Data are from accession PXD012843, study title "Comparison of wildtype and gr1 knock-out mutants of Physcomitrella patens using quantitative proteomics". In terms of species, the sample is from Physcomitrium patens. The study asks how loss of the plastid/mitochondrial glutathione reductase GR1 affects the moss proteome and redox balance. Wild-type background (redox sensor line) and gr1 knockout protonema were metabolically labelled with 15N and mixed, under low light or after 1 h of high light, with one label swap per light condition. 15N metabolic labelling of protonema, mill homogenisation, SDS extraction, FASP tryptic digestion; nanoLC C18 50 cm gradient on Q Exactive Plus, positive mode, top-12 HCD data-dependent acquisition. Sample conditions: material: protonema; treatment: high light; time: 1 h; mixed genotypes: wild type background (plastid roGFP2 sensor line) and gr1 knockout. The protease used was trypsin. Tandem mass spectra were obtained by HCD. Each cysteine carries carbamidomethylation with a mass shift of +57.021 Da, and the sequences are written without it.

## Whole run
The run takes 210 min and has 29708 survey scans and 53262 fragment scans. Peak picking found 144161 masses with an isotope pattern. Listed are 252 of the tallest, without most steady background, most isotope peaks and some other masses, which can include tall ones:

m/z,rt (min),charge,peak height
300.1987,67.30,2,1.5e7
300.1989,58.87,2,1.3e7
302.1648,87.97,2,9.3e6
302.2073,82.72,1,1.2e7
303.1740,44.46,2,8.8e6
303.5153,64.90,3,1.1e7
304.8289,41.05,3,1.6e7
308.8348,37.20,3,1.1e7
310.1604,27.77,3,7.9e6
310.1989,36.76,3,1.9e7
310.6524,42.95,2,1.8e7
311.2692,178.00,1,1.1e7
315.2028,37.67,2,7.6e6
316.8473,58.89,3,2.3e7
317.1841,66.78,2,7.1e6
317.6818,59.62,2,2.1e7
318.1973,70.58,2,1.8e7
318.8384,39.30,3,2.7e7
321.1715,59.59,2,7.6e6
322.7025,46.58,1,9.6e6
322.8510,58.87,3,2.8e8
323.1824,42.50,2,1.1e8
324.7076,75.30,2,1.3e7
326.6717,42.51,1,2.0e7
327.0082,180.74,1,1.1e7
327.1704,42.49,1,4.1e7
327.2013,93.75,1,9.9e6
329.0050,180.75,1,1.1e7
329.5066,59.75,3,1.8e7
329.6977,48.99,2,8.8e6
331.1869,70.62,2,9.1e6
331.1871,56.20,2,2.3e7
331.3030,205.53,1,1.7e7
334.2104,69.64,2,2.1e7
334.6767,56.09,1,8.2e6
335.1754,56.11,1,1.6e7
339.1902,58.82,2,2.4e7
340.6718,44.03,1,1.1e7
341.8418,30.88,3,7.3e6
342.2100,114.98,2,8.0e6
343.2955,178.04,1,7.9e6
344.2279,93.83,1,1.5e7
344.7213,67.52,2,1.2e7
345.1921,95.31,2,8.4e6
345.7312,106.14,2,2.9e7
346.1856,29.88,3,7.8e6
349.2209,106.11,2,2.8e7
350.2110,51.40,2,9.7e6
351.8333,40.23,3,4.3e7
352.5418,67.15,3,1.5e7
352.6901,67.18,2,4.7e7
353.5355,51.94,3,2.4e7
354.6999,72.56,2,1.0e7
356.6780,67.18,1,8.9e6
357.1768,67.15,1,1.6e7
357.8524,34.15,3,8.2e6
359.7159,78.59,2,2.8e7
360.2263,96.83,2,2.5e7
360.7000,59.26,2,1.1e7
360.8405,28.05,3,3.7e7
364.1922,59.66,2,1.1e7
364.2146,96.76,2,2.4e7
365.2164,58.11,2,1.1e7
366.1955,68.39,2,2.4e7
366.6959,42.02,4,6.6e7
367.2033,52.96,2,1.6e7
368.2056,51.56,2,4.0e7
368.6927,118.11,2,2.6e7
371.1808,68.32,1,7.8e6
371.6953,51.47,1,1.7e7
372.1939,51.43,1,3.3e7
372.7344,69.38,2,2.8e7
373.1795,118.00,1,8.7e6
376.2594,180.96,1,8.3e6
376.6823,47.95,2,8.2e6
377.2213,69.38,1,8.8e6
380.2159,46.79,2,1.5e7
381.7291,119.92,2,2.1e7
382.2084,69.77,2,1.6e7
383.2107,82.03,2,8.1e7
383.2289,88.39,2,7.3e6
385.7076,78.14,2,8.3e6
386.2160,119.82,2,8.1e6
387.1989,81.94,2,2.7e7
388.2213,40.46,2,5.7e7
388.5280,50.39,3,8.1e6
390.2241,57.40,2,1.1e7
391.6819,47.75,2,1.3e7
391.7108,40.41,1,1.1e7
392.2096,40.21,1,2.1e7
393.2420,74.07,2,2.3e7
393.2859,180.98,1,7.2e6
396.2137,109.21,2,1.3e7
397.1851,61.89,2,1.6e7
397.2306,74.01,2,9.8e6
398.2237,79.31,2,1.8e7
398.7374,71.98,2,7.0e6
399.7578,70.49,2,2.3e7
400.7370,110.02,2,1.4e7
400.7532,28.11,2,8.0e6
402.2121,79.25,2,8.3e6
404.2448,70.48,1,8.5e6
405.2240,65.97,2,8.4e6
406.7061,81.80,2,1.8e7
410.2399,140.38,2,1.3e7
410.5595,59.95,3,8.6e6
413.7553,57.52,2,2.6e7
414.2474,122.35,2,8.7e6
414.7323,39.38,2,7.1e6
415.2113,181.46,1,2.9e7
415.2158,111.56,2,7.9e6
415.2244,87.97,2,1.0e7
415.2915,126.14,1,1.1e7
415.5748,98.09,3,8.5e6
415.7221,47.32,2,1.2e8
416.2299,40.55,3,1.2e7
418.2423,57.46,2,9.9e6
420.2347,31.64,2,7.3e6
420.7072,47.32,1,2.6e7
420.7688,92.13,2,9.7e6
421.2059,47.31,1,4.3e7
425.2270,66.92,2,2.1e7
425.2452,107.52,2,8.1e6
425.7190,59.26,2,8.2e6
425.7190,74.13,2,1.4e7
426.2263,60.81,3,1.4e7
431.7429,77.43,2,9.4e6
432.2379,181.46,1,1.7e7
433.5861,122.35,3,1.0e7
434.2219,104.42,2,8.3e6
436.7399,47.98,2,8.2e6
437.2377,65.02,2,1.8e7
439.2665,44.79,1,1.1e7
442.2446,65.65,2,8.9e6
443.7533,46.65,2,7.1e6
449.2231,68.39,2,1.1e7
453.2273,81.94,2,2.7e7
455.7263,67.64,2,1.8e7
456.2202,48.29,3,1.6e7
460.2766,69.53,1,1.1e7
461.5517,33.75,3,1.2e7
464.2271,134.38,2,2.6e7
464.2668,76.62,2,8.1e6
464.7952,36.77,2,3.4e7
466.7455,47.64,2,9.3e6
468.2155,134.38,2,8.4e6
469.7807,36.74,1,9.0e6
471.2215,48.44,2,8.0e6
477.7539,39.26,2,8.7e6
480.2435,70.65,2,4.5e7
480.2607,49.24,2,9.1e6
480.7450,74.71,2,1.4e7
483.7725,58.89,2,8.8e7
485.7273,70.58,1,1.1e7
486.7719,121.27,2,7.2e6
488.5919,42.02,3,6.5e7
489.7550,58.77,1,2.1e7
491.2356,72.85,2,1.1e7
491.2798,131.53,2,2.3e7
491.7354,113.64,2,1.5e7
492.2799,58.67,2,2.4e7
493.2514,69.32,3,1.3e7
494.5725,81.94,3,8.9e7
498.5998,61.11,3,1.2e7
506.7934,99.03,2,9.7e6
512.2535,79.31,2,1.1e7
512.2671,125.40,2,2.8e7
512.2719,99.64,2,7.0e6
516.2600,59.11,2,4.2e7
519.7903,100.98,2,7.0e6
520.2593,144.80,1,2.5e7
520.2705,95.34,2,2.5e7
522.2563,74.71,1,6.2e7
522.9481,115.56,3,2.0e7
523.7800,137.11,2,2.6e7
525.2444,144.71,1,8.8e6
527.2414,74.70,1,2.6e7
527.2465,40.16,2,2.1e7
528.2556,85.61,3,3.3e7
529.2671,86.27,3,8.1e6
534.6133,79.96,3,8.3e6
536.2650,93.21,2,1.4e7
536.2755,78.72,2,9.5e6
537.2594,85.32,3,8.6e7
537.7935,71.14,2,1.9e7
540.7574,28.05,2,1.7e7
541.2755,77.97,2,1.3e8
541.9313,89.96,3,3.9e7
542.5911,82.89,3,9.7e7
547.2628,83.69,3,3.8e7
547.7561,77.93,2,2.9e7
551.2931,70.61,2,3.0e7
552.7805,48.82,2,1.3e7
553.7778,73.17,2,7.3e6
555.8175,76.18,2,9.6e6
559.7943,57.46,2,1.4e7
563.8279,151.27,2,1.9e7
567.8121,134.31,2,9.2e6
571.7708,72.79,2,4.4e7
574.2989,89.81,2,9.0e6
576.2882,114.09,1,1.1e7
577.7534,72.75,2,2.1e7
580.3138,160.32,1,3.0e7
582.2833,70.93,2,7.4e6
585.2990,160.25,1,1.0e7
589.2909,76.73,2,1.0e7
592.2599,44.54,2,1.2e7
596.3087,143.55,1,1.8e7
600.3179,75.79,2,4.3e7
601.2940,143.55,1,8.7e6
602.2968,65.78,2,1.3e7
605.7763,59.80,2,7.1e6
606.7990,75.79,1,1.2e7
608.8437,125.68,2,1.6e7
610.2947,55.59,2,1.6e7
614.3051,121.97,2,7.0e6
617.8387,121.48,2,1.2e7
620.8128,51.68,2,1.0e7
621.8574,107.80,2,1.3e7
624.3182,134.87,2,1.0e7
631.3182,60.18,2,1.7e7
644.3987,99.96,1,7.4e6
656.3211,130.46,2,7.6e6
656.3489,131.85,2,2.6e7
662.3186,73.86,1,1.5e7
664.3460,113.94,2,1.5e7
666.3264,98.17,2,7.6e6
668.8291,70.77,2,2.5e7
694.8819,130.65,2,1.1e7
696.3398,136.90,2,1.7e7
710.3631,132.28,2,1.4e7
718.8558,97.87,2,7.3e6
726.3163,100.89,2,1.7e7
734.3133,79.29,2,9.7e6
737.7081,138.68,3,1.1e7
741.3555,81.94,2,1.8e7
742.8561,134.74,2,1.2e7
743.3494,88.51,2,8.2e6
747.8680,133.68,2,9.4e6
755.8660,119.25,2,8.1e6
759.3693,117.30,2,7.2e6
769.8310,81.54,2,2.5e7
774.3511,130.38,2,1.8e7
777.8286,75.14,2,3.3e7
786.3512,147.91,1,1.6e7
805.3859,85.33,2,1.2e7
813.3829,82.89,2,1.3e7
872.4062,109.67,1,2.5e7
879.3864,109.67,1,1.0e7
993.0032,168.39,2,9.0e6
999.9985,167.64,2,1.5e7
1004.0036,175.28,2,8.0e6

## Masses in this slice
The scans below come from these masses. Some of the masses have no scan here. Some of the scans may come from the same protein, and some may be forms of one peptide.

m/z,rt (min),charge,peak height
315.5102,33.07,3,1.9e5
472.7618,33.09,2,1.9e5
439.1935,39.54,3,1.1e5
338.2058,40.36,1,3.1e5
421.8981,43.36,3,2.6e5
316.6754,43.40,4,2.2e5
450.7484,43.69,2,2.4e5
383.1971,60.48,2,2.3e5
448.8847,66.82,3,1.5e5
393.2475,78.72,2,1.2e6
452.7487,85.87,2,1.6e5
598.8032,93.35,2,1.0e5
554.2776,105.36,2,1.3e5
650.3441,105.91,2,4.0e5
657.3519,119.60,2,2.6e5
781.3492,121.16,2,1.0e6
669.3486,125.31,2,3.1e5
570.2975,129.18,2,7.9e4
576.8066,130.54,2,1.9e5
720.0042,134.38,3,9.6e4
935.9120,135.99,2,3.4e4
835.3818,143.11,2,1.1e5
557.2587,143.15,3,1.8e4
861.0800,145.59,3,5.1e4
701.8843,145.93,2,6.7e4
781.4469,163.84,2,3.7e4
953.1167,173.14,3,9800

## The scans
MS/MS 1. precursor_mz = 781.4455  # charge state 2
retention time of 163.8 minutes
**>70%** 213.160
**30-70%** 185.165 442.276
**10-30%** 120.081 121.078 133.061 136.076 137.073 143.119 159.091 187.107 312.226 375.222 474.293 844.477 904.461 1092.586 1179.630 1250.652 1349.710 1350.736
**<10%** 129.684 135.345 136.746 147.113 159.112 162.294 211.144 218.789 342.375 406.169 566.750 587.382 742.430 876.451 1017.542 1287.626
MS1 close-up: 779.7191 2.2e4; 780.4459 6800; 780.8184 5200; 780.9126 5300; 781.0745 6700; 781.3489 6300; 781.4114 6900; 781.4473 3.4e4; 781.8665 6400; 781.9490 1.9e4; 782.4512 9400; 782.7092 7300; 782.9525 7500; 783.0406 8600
Annotated peaks:
mz,ion
147.11,y1+
375.22,y3+
474.29,y4+
587.38,y5+
844.48,y7+
1092.59,y9+
1179.63,y10+
1250.65,y11+
1349.71,y12+
213.16,b2+
312.23,b3+
185.17,a2+
120.08,immonium F
Ranked matches:
1. IVVASTFEQIVLDK - 0.99
Protein: protein disulfide-isomerase (LOC112294961, A9RDR2)

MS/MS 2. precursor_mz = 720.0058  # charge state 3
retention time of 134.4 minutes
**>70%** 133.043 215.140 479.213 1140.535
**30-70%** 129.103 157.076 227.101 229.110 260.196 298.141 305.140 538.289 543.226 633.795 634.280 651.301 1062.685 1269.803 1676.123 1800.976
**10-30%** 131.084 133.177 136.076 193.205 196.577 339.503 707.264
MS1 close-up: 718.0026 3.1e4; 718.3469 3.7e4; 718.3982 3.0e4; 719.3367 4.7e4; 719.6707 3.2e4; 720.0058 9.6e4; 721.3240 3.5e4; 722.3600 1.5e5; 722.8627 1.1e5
Annotated peaks:
mz,ion
260.20,y2+
538.29,y4+
1140.54,y10+
215.14,b2+
129.10,y1-H2O+
543.23,int. PDGCI
133.04,immonium C(cam)
136.08,immonium Y
Ranked matches:
1. LTPDGCIVCPSTESTYDLK selected as M+2 - 0.60
Protein: Rieske domain-containing protein (LOC112283070, A0A2K1KEX8), if the peptide is right

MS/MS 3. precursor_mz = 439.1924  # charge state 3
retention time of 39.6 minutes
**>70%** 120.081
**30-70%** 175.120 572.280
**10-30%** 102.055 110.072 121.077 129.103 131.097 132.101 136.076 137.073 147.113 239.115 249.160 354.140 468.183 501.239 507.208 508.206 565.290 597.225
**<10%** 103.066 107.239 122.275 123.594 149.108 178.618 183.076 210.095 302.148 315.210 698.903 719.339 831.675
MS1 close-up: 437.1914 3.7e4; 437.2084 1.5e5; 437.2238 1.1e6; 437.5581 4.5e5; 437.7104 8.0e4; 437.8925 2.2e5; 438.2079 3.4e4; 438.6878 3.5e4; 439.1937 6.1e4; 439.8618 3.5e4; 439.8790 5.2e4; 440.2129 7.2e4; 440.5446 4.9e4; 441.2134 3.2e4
Annotated peaks:
mz,ion
501.24,y4+
572.28,y5+
719.34,y6+
239.12,b2+
354.14,b3+
468.18,b4+
597.23,b5+
102.06,immonium E
110.07,immonium H
120.08,immonium F
Ranked matches:
1. THDNEFANRPD - 0.99
Protein: Cytochrome P450 (LOC112293799, A0A2K1J9I0)

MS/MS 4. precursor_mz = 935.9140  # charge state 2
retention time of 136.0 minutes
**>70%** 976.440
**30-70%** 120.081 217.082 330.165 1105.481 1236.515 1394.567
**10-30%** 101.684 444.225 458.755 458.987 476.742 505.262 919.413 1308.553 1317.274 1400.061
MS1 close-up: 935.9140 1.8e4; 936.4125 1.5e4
Annotated peaks:
mz,ion
505.26,y5+
919.41,y9+
976.44,y10+
1105.48,y11+
1236.52,y12+
1394.57,y14+
217.08,b2+
330.17,b3+
120.08,immonium F
Ranked matches:
1. TDIFSAMEGGNQDGAETK - 0.90
Protein: ornithine carbamoyltransferase (A0A7I4EKS7)

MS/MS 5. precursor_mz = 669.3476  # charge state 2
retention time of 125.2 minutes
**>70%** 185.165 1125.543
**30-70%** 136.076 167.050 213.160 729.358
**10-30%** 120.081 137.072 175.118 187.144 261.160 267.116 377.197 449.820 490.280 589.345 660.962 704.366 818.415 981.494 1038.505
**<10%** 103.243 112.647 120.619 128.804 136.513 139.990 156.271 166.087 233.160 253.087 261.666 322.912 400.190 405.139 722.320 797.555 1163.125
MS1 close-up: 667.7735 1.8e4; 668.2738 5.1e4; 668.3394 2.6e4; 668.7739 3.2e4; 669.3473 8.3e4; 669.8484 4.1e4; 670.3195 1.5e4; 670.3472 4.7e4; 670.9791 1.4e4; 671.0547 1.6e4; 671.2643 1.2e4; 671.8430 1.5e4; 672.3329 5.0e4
Annotated peaks:
mz,ion
175.12,y1+
377.20,y3+
490.28,y4+
589.35,y5+
704.37,y6+
818.42,y7+
981.49,y8+
1038.51,y9+
1125.54,y10+
213.16,b2+
185.17,a2+
136.08,immonium Y
Ranked matches:
1. VLSGYNDVIMAR - 0.99
Protein: ornithine carbamoyltransferase (A0A7I4EKS7)

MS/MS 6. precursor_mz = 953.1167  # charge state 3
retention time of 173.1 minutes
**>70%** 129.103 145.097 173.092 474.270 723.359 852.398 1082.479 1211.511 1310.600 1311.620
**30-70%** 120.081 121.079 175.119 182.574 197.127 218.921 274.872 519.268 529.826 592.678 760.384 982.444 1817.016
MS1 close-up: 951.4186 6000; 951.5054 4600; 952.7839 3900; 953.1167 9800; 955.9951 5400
Annotated peaks:
mz,ion
175.12,y1+
519.27,y4+
723.36,y6+
852.40,y7+
1082.48,y9+
1211.51,y10+
1310.60,y11+
173.09,b2+
145.10,a2+
120.08,immonium F
Ranked matches:
1. TATN(+0.98)IDVDEVKMEVVETEEGFGWTR selected as M+1 - 0.70
2. TATNIDVDEVKMEVVETEEGFGWTR selected as M+2 - 0.15
Protein: Rieske domain-containing protein (LOC112283070, A0A2K1KEX8)

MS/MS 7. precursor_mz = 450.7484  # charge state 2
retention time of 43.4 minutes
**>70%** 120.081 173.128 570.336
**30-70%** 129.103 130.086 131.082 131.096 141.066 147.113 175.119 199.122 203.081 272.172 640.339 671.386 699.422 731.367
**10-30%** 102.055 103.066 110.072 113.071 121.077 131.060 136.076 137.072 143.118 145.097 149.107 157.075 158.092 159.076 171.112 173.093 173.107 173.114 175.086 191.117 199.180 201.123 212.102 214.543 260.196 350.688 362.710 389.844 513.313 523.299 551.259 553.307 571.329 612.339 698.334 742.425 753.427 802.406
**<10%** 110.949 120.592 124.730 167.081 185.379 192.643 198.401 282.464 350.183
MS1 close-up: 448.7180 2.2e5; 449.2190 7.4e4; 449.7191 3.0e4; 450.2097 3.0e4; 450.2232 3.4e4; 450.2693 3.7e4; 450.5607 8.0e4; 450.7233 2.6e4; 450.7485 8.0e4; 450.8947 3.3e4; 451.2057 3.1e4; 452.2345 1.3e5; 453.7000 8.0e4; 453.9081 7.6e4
Annotated peaks:
mz,ion
175.12,y1+
272.17,y2+
513.31,y5+
570.34,y6+
671.39,y7+
742.43,y8+
159.08,b2+
158.09,y1-NH3+
553.31,y6-NH3+
362.71,y8-H2O++
141.07,b2-H2O+
212.10,b3-H2O+
131.08,a2+
Ranked matches:
1. GTATGGALPR - 0.99
Protein: a variant or close relative of Protein transport protein Sec61 subunit beta (LOC112296050, A0A2K1IXG3)

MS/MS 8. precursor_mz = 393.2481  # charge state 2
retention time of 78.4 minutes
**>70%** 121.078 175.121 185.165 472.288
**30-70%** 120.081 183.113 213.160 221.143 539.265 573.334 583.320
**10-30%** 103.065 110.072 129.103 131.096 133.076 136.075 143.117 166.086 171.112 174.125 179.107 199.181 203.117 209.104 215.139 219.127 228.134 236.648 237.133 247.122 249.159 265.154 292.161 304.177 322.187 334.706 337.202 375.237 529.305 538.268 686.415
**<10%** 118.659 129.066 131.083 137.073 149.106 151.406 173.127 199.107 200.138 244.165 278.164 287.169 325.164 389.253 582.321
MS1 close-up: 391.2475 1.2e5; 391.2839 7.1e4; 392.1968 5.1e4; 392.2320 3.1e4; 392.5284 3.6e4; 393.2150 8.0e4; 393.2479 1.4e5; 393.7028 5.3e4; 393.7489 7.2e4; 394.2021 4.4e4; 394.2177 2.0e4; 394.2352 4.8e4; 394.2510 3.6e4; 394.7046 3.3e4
Annotated peaks:
mz,ion
175.12,y1+
375.24,y3+
472.29,y4+
236.65,y4++
573.33,y5+
287.17,y5++
686.42,y6+
213.16,b2+
228.13,y4-NH3++
278.16,y5-H2O++
334.71,y6-H2O++
185.17,a2+
Ranked matches:
1. VLTPSLR - 0.95
Protein: Rieske domain-containing protein (LOC112283070, A0A2K1KEX8)

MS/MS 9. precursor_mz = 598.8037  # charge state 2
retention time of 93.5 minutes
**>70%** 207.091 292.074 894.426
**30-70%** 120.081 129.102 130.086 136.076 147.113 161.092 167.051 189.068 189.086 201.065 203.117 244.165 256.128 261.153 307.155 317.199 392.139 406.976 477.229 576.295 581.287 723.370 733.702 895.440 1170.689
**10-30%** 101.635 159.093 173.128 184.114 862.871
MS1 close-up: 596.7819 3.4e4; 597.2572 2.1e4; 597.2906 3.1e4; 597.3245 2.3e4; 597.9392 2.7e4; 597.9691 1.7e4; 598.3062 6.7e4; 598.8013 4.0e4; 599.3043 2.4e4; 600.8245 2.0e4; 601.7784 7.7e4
Annotated peaks:
mz,ion
147.11,y1+
261.15,y2+
477.23,y4+
576.30,y5+
723.37,y6+
894.43,y8+
189.09,b2+
129.10,y1-H2O+
130.09,y1-NH3+
161.09,a2+
120.08,immonium F
Ranked matches:
1. TSIGNFVSENK selected as M+1 - 0.99
Protein: protein disulfide-isomerase (LOC112294961, A9RDR2)

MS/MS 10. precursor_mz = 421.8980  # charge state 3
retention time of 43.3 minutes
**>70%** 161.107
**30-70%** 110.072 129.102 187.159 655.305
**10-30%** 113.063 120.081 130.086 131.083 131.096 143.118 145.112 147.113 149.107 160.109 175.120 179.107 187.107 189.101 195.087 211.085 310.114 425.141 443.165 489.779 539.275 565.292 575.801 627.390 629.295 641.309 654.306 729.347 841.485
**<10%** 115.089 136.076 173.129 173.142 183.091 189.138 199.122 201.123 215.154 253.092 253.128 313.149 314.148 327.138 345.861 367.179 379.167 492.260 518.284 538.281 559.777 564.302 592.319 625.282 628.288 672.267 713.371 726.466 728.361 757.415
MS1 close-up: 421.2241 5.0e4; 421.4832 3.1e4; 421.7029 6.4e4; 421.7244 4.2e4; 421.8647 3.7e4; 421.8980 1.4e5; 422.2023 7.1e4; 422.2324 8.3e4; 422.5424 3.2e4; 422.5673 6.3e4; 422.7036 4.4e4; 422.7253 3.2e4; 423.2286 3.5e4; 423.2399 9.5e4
Annotated peaks:
mz,ion
147.11,y1+
627.39,y6+
726.47,y7+
841.49,y8+
489.78,y9++
518.28,y10++
345.86,y10+++
575.80,y11++
129.10,y1-H2O+
130.09,y1-NH3+
201.12,a2+
110.07,immonium H
Ranked matches:
1. LDGHDVGGRPLK - 0.99
Protein: RRM domain-containing protein (LOC112289952, A0A2K1JQ71)

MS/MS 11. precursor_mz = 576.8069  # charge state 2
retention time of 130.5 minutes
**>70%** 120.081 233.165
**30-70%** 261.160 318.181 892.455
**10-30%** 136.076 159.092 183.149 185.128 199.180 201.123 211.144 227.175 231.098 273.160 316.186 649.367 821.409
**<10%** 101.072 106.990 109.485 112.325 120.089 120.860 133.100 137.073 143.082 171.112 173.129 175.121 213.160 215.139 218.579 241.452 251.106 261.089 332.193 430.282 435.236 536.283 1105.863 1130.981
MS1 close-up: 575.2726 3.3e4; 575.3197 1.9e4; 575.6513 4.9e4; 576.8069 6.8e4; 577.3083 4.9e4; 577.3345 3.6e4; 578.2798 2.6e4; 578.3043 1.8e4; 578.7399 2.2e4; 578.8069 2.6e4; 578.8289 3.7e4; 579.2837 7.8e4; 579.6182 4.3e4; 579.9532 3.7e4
Annotated peaks:
mz,ion
175.12,y1+
435.24,y3+
536.28,y4+
649.37,y5+
821.41,y7+
892.46,y8+
261.16,b2+
332.19,b3+
316.19,y5-H2O++
233.17,a2+
185.13,int. LA
215.14,int. LT
120.08,immonium F
136.08,immonium Y
Ranked matches:
1. FLAGDLTPYR - 0.99
Protein: protein disulfide-isomerase (LOC112294961, A9RDR2)

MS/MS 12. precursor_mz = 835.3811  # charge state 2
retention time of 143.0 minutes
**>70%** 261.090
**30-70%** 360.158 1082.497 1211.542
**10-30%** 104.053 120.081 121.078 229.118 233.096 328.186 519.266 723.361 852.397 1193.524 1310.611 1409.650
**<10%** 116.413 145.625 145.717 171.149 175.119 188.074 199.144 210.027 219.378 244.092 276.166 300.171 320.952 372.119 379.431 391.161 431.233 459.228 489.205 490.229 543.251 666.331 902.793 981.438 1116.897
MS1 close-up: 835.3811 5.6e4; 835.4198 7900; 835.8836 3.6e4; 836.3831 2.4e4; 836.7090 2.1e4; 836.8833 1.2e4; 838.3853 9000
Annotated peaks:
mz,ion
175.12,y1+
276.17,y2+
519.27,y4+
666.33,y5+
723.36,y6+
852.40,y7+
981.44,y8+
1082.50,y9+
1211.54,y10+
1310.61,y11+
1409.65,y12+
261.09,b2+
360.16,b3+
459.23,b4+
1193.52,y10-H2O+
233.10,a2+
431.23,a4+
171.15,int. VV-CO
199.14,int. VV
229.12,int. EV
328.19,int. EVV
391.16,int. EGFG
104.05,immonium M
120.08,immonium F
Ranked matches:
1. MEVVETEEGFGWTR - 0.99
Protein: Rieske domain-containing protein (LOC112283070, A0A2K1KEX8)

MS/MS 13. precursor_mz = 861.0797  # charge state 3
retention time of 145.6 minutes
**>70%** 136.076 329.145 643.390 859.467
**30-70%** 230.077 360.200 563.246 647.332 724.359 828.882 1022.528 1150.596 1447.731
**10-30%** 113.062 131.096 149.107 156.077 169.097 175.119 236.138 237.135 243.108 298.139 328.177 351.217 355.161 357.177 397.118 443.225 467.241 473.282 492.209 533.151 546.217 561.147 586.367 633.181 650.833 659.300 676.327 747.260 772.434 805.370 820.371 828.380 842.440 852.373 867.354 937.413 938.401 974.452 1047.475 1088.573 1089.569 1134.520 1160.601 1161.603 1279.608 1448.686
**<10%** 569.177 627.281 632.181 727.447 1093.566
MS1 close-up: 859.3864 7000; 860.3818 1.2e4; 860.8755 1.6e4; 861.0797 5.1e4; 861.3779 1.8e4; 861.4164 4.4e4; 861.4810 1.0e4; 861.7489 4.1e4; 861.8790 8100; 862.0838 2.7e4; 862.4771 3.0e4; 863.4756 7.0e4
Annotated peaks:
mz,ion
175.12,y1+
360.20,y3+
473.28,y4+
586.37,y5+
643.39,y6+
772.43,y7+
859.47,y8+
1022.53,y9+
1093.57,y10+
1150.60,y11+
1279.61,y12+
1447.73,y14+
724.36,y14++
230.08,b2+
329.15,b3+
492.21,b4+
563.25,b5+
676.33,b6+
805.37,b7+
1047.48,b9+
1134.52,b10+
842.44,y8-NH3+
546.22,b5-NH3+
659.30,b6-NH3+
169.10,int. PA
243.11,int. NQ
298.14,int. PAE
355.16,int. PAEG
357.18,int. IEN
136.08,immonium Y
Ranked matches:
1. NDVYAIENQSPAEGAYSEGLINAR - 0.99
Protein: Rieske domain-containing protein (LOC112283070, A0A2K1KEX8)

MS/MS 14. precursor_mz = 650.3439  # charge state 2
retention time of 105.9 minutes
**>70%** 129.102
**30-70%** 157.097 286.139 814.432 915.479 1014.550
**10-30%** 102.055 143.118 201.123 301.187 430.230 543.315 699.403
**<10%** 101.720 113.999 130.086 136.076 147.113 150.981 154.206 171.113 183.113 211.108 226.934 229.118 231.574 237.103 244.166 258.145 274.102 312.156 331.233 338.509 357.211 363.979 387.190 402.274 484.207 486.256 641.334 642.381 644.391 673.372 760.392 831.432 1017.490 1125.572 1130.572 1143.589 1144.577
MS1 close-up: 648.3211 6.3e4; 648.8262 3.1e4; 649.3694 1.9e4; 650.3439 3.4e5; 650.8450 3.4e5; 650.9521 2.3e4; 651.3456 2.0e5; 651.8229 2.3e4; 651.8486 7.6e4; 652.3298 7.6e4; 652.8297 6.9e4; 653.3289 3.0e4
Annotated peaks:
mz,ion
147.11,y1+
244.17,y2+
301.19,y3+
430.23,y4+
543.32,y5+
642.38,y6+
699.40,y7+
814.43,y8+
915.48,y9+
1014.55,y10+
1143.59,y11+
157.10,b2+
286.14,b3+
486.26,b5+
130.09,y1-NH3+
1125.57,y11-H2O+
129.10,a2+
258.15,a3+
641.33,precursor-H2O++
183.11,int. VT-H2O
201.12,int. VT
211.11,int. VE-H2O
229.12,int. VE
274.10,int. TDG
102.06,immonium E
Ranked matches:
1. GVEVTDGVIEGPK - 0.99
Protein: ornithine carbamoyltransferase (A0A7I4EKS7)

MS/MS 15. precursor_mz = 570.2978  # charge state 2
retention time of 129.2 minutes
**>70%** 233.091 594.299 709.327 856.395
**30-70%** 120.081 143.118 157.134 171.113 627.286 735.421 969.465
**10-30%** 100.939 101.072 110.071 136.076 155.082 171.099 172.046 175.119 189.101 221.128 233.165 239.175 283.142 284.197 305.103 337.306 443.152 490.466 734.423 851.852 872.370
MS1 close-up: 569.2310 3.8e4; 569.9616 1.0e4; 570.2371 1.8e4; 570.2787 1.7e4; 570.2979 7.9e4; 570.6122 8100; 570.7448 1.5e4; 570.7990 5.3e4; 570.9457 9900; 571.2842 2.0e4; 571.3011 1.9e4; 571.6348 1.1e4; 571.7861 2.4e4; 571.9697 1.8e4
Annotated peaks:
mz,ion
175.12,y1+
594.30,y5+
709.33,y6+
856.40,y7+
171.11,b2+
284.20,b3+
143.12,a2+
101.07,immonium Q
120.08,immonium F
Ranked matches:
1. VAIFDGSFQR - 0.99
Protein: protein disulfide-isomerase (LOC112294961, A9RDR2)

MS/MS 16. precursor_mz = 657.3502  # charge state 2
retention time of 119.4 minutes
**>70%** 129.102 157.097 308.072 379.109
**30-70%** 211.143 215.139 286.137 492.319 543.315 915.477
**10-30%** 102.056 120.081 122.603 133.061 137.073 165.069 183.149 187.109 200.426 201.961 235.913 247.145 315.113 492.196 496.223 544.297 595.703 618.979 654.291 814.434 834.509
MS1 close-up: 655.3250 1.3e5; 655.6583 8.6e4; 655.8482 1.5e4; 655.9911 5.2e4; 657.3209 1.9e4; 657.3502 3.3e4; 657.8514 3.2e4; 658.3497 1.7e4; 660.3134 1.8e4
Annotated peaks:
mz,ion
543.32,y5+
814.43,y8+
915.48,y9+
157.10,b2+
286.14,b3+
129.10,a2+
102.06,immonium E
Ranked matches:
1. GVEITDGVIEGPK - 0.90
Protein: a variant or close relative of ornithine carbamoyltransferase (A0A7I4EKS7)

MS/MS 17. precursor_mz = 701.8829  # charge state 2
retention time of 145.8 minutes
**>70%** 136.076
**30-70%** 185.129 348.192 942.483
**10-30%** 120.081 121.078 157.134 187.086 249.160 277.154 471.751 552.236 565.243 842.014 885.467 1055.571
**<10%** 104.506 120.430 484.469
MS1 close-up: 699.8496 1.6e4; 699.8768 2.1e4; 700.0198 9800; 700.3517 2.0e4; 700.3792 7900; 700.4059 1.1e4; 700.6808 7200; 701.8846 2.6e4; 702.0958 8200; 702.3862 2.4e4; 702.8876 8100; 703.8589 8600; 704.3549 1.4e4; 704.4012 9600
Annotated peaks:
mz,ion
885.47,y8+
942.48,y9+
471.75,y9++
1055.57,y10+
185.13,b2+
348.19,b3+
157.13,a2+
249.16,int. IY-CO
277.15,int. IY
136.08,immonium Y
Ranked matches:
1. AIYLGPDDIQLGK - 0.90
Protein: ornithine carbamoyltransferase (A0A7I4EKS7)

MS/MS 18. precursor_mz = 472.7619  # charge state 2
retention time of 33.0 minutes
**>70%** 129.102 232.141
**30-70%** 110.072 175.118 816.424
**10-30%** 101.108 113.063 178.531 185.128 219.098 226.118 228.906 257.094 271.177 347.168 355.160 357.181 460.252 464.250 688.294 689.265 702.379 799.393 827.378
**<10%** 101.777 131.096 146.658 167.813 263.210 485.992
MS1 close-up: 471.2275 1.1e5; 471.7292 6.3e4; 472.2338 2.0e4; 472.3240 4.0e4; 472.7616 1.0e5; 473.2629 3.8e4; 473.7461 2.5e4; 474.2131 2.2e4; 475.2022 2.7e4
Annotated peaks:
mz,ion
175.12,y1+
232.14,y2+
347.17,y3+
460.25,y4+
702.38,y6+
816.42,y7+
799.39,y7-NH3+
226.12,b2-NH3+
355.16,b3-NH3+
101.11,a1+
464.25,precursor-NH3++
Ranked matches:
1. KNEIIN(+0.98)GR - 0.99
Protein: Rieske domain-containing protein (LOC112283070, A0A2K1KEX8)

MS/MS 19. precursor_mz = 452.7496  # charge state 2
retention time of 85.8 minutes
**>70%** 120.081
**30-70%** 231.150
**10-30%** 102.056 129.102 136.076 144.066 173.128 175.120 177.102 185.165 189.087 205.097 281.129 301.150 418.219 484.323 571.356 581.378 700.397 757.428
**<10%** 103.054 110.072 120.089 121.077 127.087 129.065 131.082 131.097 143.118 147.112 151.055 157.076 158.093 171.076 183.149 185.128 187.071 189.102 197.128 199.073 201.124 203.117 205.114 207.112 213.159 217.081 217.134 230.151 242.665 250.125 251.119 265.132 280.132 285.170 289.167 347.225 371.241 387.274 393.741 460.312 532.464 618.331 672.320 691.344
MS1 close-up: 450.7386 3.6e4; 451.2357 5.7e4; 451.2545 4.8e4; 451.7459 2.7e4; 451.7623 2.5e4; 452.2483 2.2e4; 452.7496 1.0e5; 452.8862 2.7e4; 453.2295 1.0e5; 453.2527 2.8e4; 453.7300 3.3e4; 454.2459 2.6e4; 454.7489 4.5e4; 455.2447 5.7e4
Annotated peaks:
mz,ion
175.12,y1+
387.27,y3+
484.32,y4+
242.67,y4++
571.36,y5+
700.40,y6+
205.10,b2+
158.09,y1-NH3+
177.10,a2+
102.06,immonium E
120.08,immonium F
Ranked matches:
1. FGESPVLR - 0.99
Protein: C2 NT-type domain-containing protein (LOC112284338, A0A2K1KAJ9)

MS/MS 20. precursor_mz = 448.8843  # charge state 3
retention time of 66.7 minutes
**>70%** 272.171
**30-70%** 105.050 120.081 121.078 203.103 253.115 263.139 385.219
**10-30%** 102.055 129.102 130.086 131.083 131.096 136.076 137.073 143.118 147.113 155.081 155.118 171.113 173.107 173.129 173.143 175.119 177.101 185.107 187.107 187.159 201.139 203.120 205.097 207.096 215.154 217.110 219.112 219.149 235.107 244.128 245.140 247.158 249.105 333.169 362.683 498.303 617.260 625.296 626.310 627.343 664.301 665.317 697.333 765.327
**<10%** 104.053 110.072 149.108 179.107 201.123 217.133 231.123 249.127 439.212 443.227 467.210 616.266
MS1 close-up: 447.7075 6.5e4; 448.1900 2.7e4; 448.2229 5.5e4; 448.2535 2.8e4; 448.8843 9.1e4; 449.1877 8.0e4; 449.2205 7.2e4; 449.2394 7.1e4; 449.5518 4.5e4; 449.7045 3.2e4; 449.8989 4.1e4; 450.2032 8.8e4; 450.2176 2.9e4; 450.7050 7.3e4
Annotated peaks:
mz,ion
175.12,y1+
272.17,y2+
385.22,b3+
498.30,b4+
627.34,b5+
102.06,immonium E
Ranked matches:
1. RLDIETDDDPR - 0.85
Protein: Cytochrome P450 (LOC112293799, A0A2K1J9I0)

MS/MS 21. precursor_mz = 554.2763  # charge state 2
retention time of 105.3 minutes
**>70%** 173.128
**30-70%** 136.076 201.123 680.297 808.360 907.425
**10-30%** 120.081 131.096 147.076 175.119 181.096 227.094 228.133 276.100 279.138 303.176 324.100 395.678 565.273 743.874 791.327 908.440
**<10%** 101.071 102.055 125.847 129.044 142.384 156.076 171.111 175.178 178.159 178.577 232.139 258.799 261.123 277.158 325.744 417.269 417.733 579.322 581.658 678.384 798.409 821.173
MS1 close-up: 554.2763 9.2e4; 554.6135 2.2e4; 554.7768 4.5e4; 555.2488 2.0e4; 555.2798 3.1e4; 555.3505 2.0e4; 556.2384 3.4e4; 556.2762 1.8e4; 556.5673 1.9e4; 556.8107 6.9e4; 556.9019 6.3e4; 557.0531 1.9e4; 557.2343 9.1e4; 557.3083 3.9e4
Annotated peaks:
mz,ion
175.12,y1+
232.14,y2+
303.18,y3+
565.27,y5+
680.30,y6+
808.36,y7+
907.43,y8+
201.12,b2+
791.33,y7-NH3+
395.68,y7-H2O++
173.13,a2+
228.13,int. VQ
101.07,immonium Q
120.08,immonium F
Ranked matches:
1. SIVQDFDAGR - 0.99
Protein: Cytochrome P450 (LOC112293799, A0A2K1J9I0)

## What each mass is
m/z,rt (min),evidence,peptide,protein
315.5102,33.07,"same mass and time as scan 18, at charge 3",KNEIIN(+0.98)GR,Rieske domain-containing protein (A0A2K1KEX8)
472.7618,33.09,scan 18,KNEIIN(+0.98)GR,Rieske domain-containing protein (A0A2K1KEX8)
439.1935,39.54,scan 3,THDNEFANRPD,Cytochrome P450 (A0A2K1J9I0)
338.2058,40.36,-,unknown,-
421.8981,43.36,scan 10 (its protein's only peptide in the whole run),LDGHDVGGRPLK,RRM domain-containing protein (A0A2K1JQ71) (rests on one peptide)
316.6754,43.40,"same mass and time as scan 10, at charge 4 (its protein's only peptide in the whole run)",LDGHDVGGRPLK,RRM domain-containing protein (A0A2K1JQ71) (rests on one peptide)
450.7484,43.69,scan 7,GTATGGALPR,a variant or close relative of Protein transport protein Sec61 subunit beta (A0A2K1IXG3)
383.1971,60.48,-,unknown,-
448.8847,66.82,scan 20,RLDIETDDDPR,Cytochrome P450 (A0A2K1J9I0)
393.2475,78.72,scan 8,VLTPSLR,Rieske domain-containing protein (A0A2K1KEX8)
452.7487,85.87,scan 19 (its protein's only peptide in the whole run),FGESPVLR,C2 NT-type domain-containing protein (A0A2K1KAJ9) (rests on one peptide)
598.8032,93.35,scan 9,TSIGNFVSENK selected as M+1,protein disulfide-isomerase (A9RDR2)
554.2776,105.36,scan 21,SIVQDFDAGR,Cytochrome P450 (A0A2K1J9I0)
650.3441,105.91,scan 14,GVEVTDGVIEGPK,ornithine carbamoyltransferase (A0A7I4EKS7)
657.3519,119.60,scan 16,GVEITDGVIEGPK,a variant or close relative of ornithine carbamoyltransferase (A0A7I4EKS7)
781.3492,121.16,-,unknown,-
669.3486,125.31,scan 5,VLSGYNDVIMAR,ornithine carbamoyltransferase (A0A7I4EKS7)
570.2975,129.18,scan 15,VAIFDGSFQR,protein disulfide-isomerase (A9RDR2)
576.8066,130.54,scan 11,FLAGDLTPYR,protein disulfide-isomerase (A9RDR2)
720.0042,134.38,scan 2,LTPDGCIVCPSTESTYDLK selected as M+2 (uncertain),"Rieske domain-containing protein (A0A2K1KEX8), if the peptide is right"
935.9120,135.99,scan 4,TDIFSAMEGGNQDGAETK,ornithine carbamoyltransferase (A0A7I4EKS7)
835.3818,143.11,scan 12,MEVVETEEGFGWTR,Rieske domain-containing protein (A0A2K1KEX8)
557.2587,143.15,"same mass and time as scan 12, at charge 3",MEVVETEEGFGWTR,Rieske domain-containing protein (A0A2K1KEX8)
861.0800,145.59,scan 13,NDVYAIENQSPAEGAYSEGLINAR,Rieske domain-containing protein (A0A2K1KEX8)
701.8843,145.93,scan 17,AIYLGPDDIQLGK,ornithine carbamoyltransferase (A0A7I4EKS7)
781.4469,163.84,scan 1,IVVASTFEQIVLDK,protein disulfide-isomerase (A9RDR2)
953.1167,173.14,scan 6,TATN(+0.98)IDVDEVKMEVVETEEGFGWTR selected as M+1 (uncertain),Rieske domain-containing protein (A0A2K1KEX8)

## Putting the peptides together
- Scans 1, 9, 11 and 15: 4 peptides of protein disulfide-isomerase (LOC112294961, A9RDR2). These scans cover residues 260-280, 389-398 and 413-426 of its 557 residues.
- Scans 3, 20 and 21: 3 peptides of Cytochrome P450 (LOC112293799, A0A2K1J9I0). These scans cover residues 94-104, 161-170 and 477-487 of its 513 residues.
- Scans 4, 5, 14, 16 and 17: 5 peptides of ornithine carbamoyltransferase (A0A7I4EKS7) or of its close relatives.
- Scans 6, 8, 12, 13 and 18: 5 peptides of Rieske domain-containing protein (LOC112283070, A0A2K1KEX8). These scans cover residues 119-142, 177-183 and 222-254 of its 296 residues. Scan 2 may belong here too.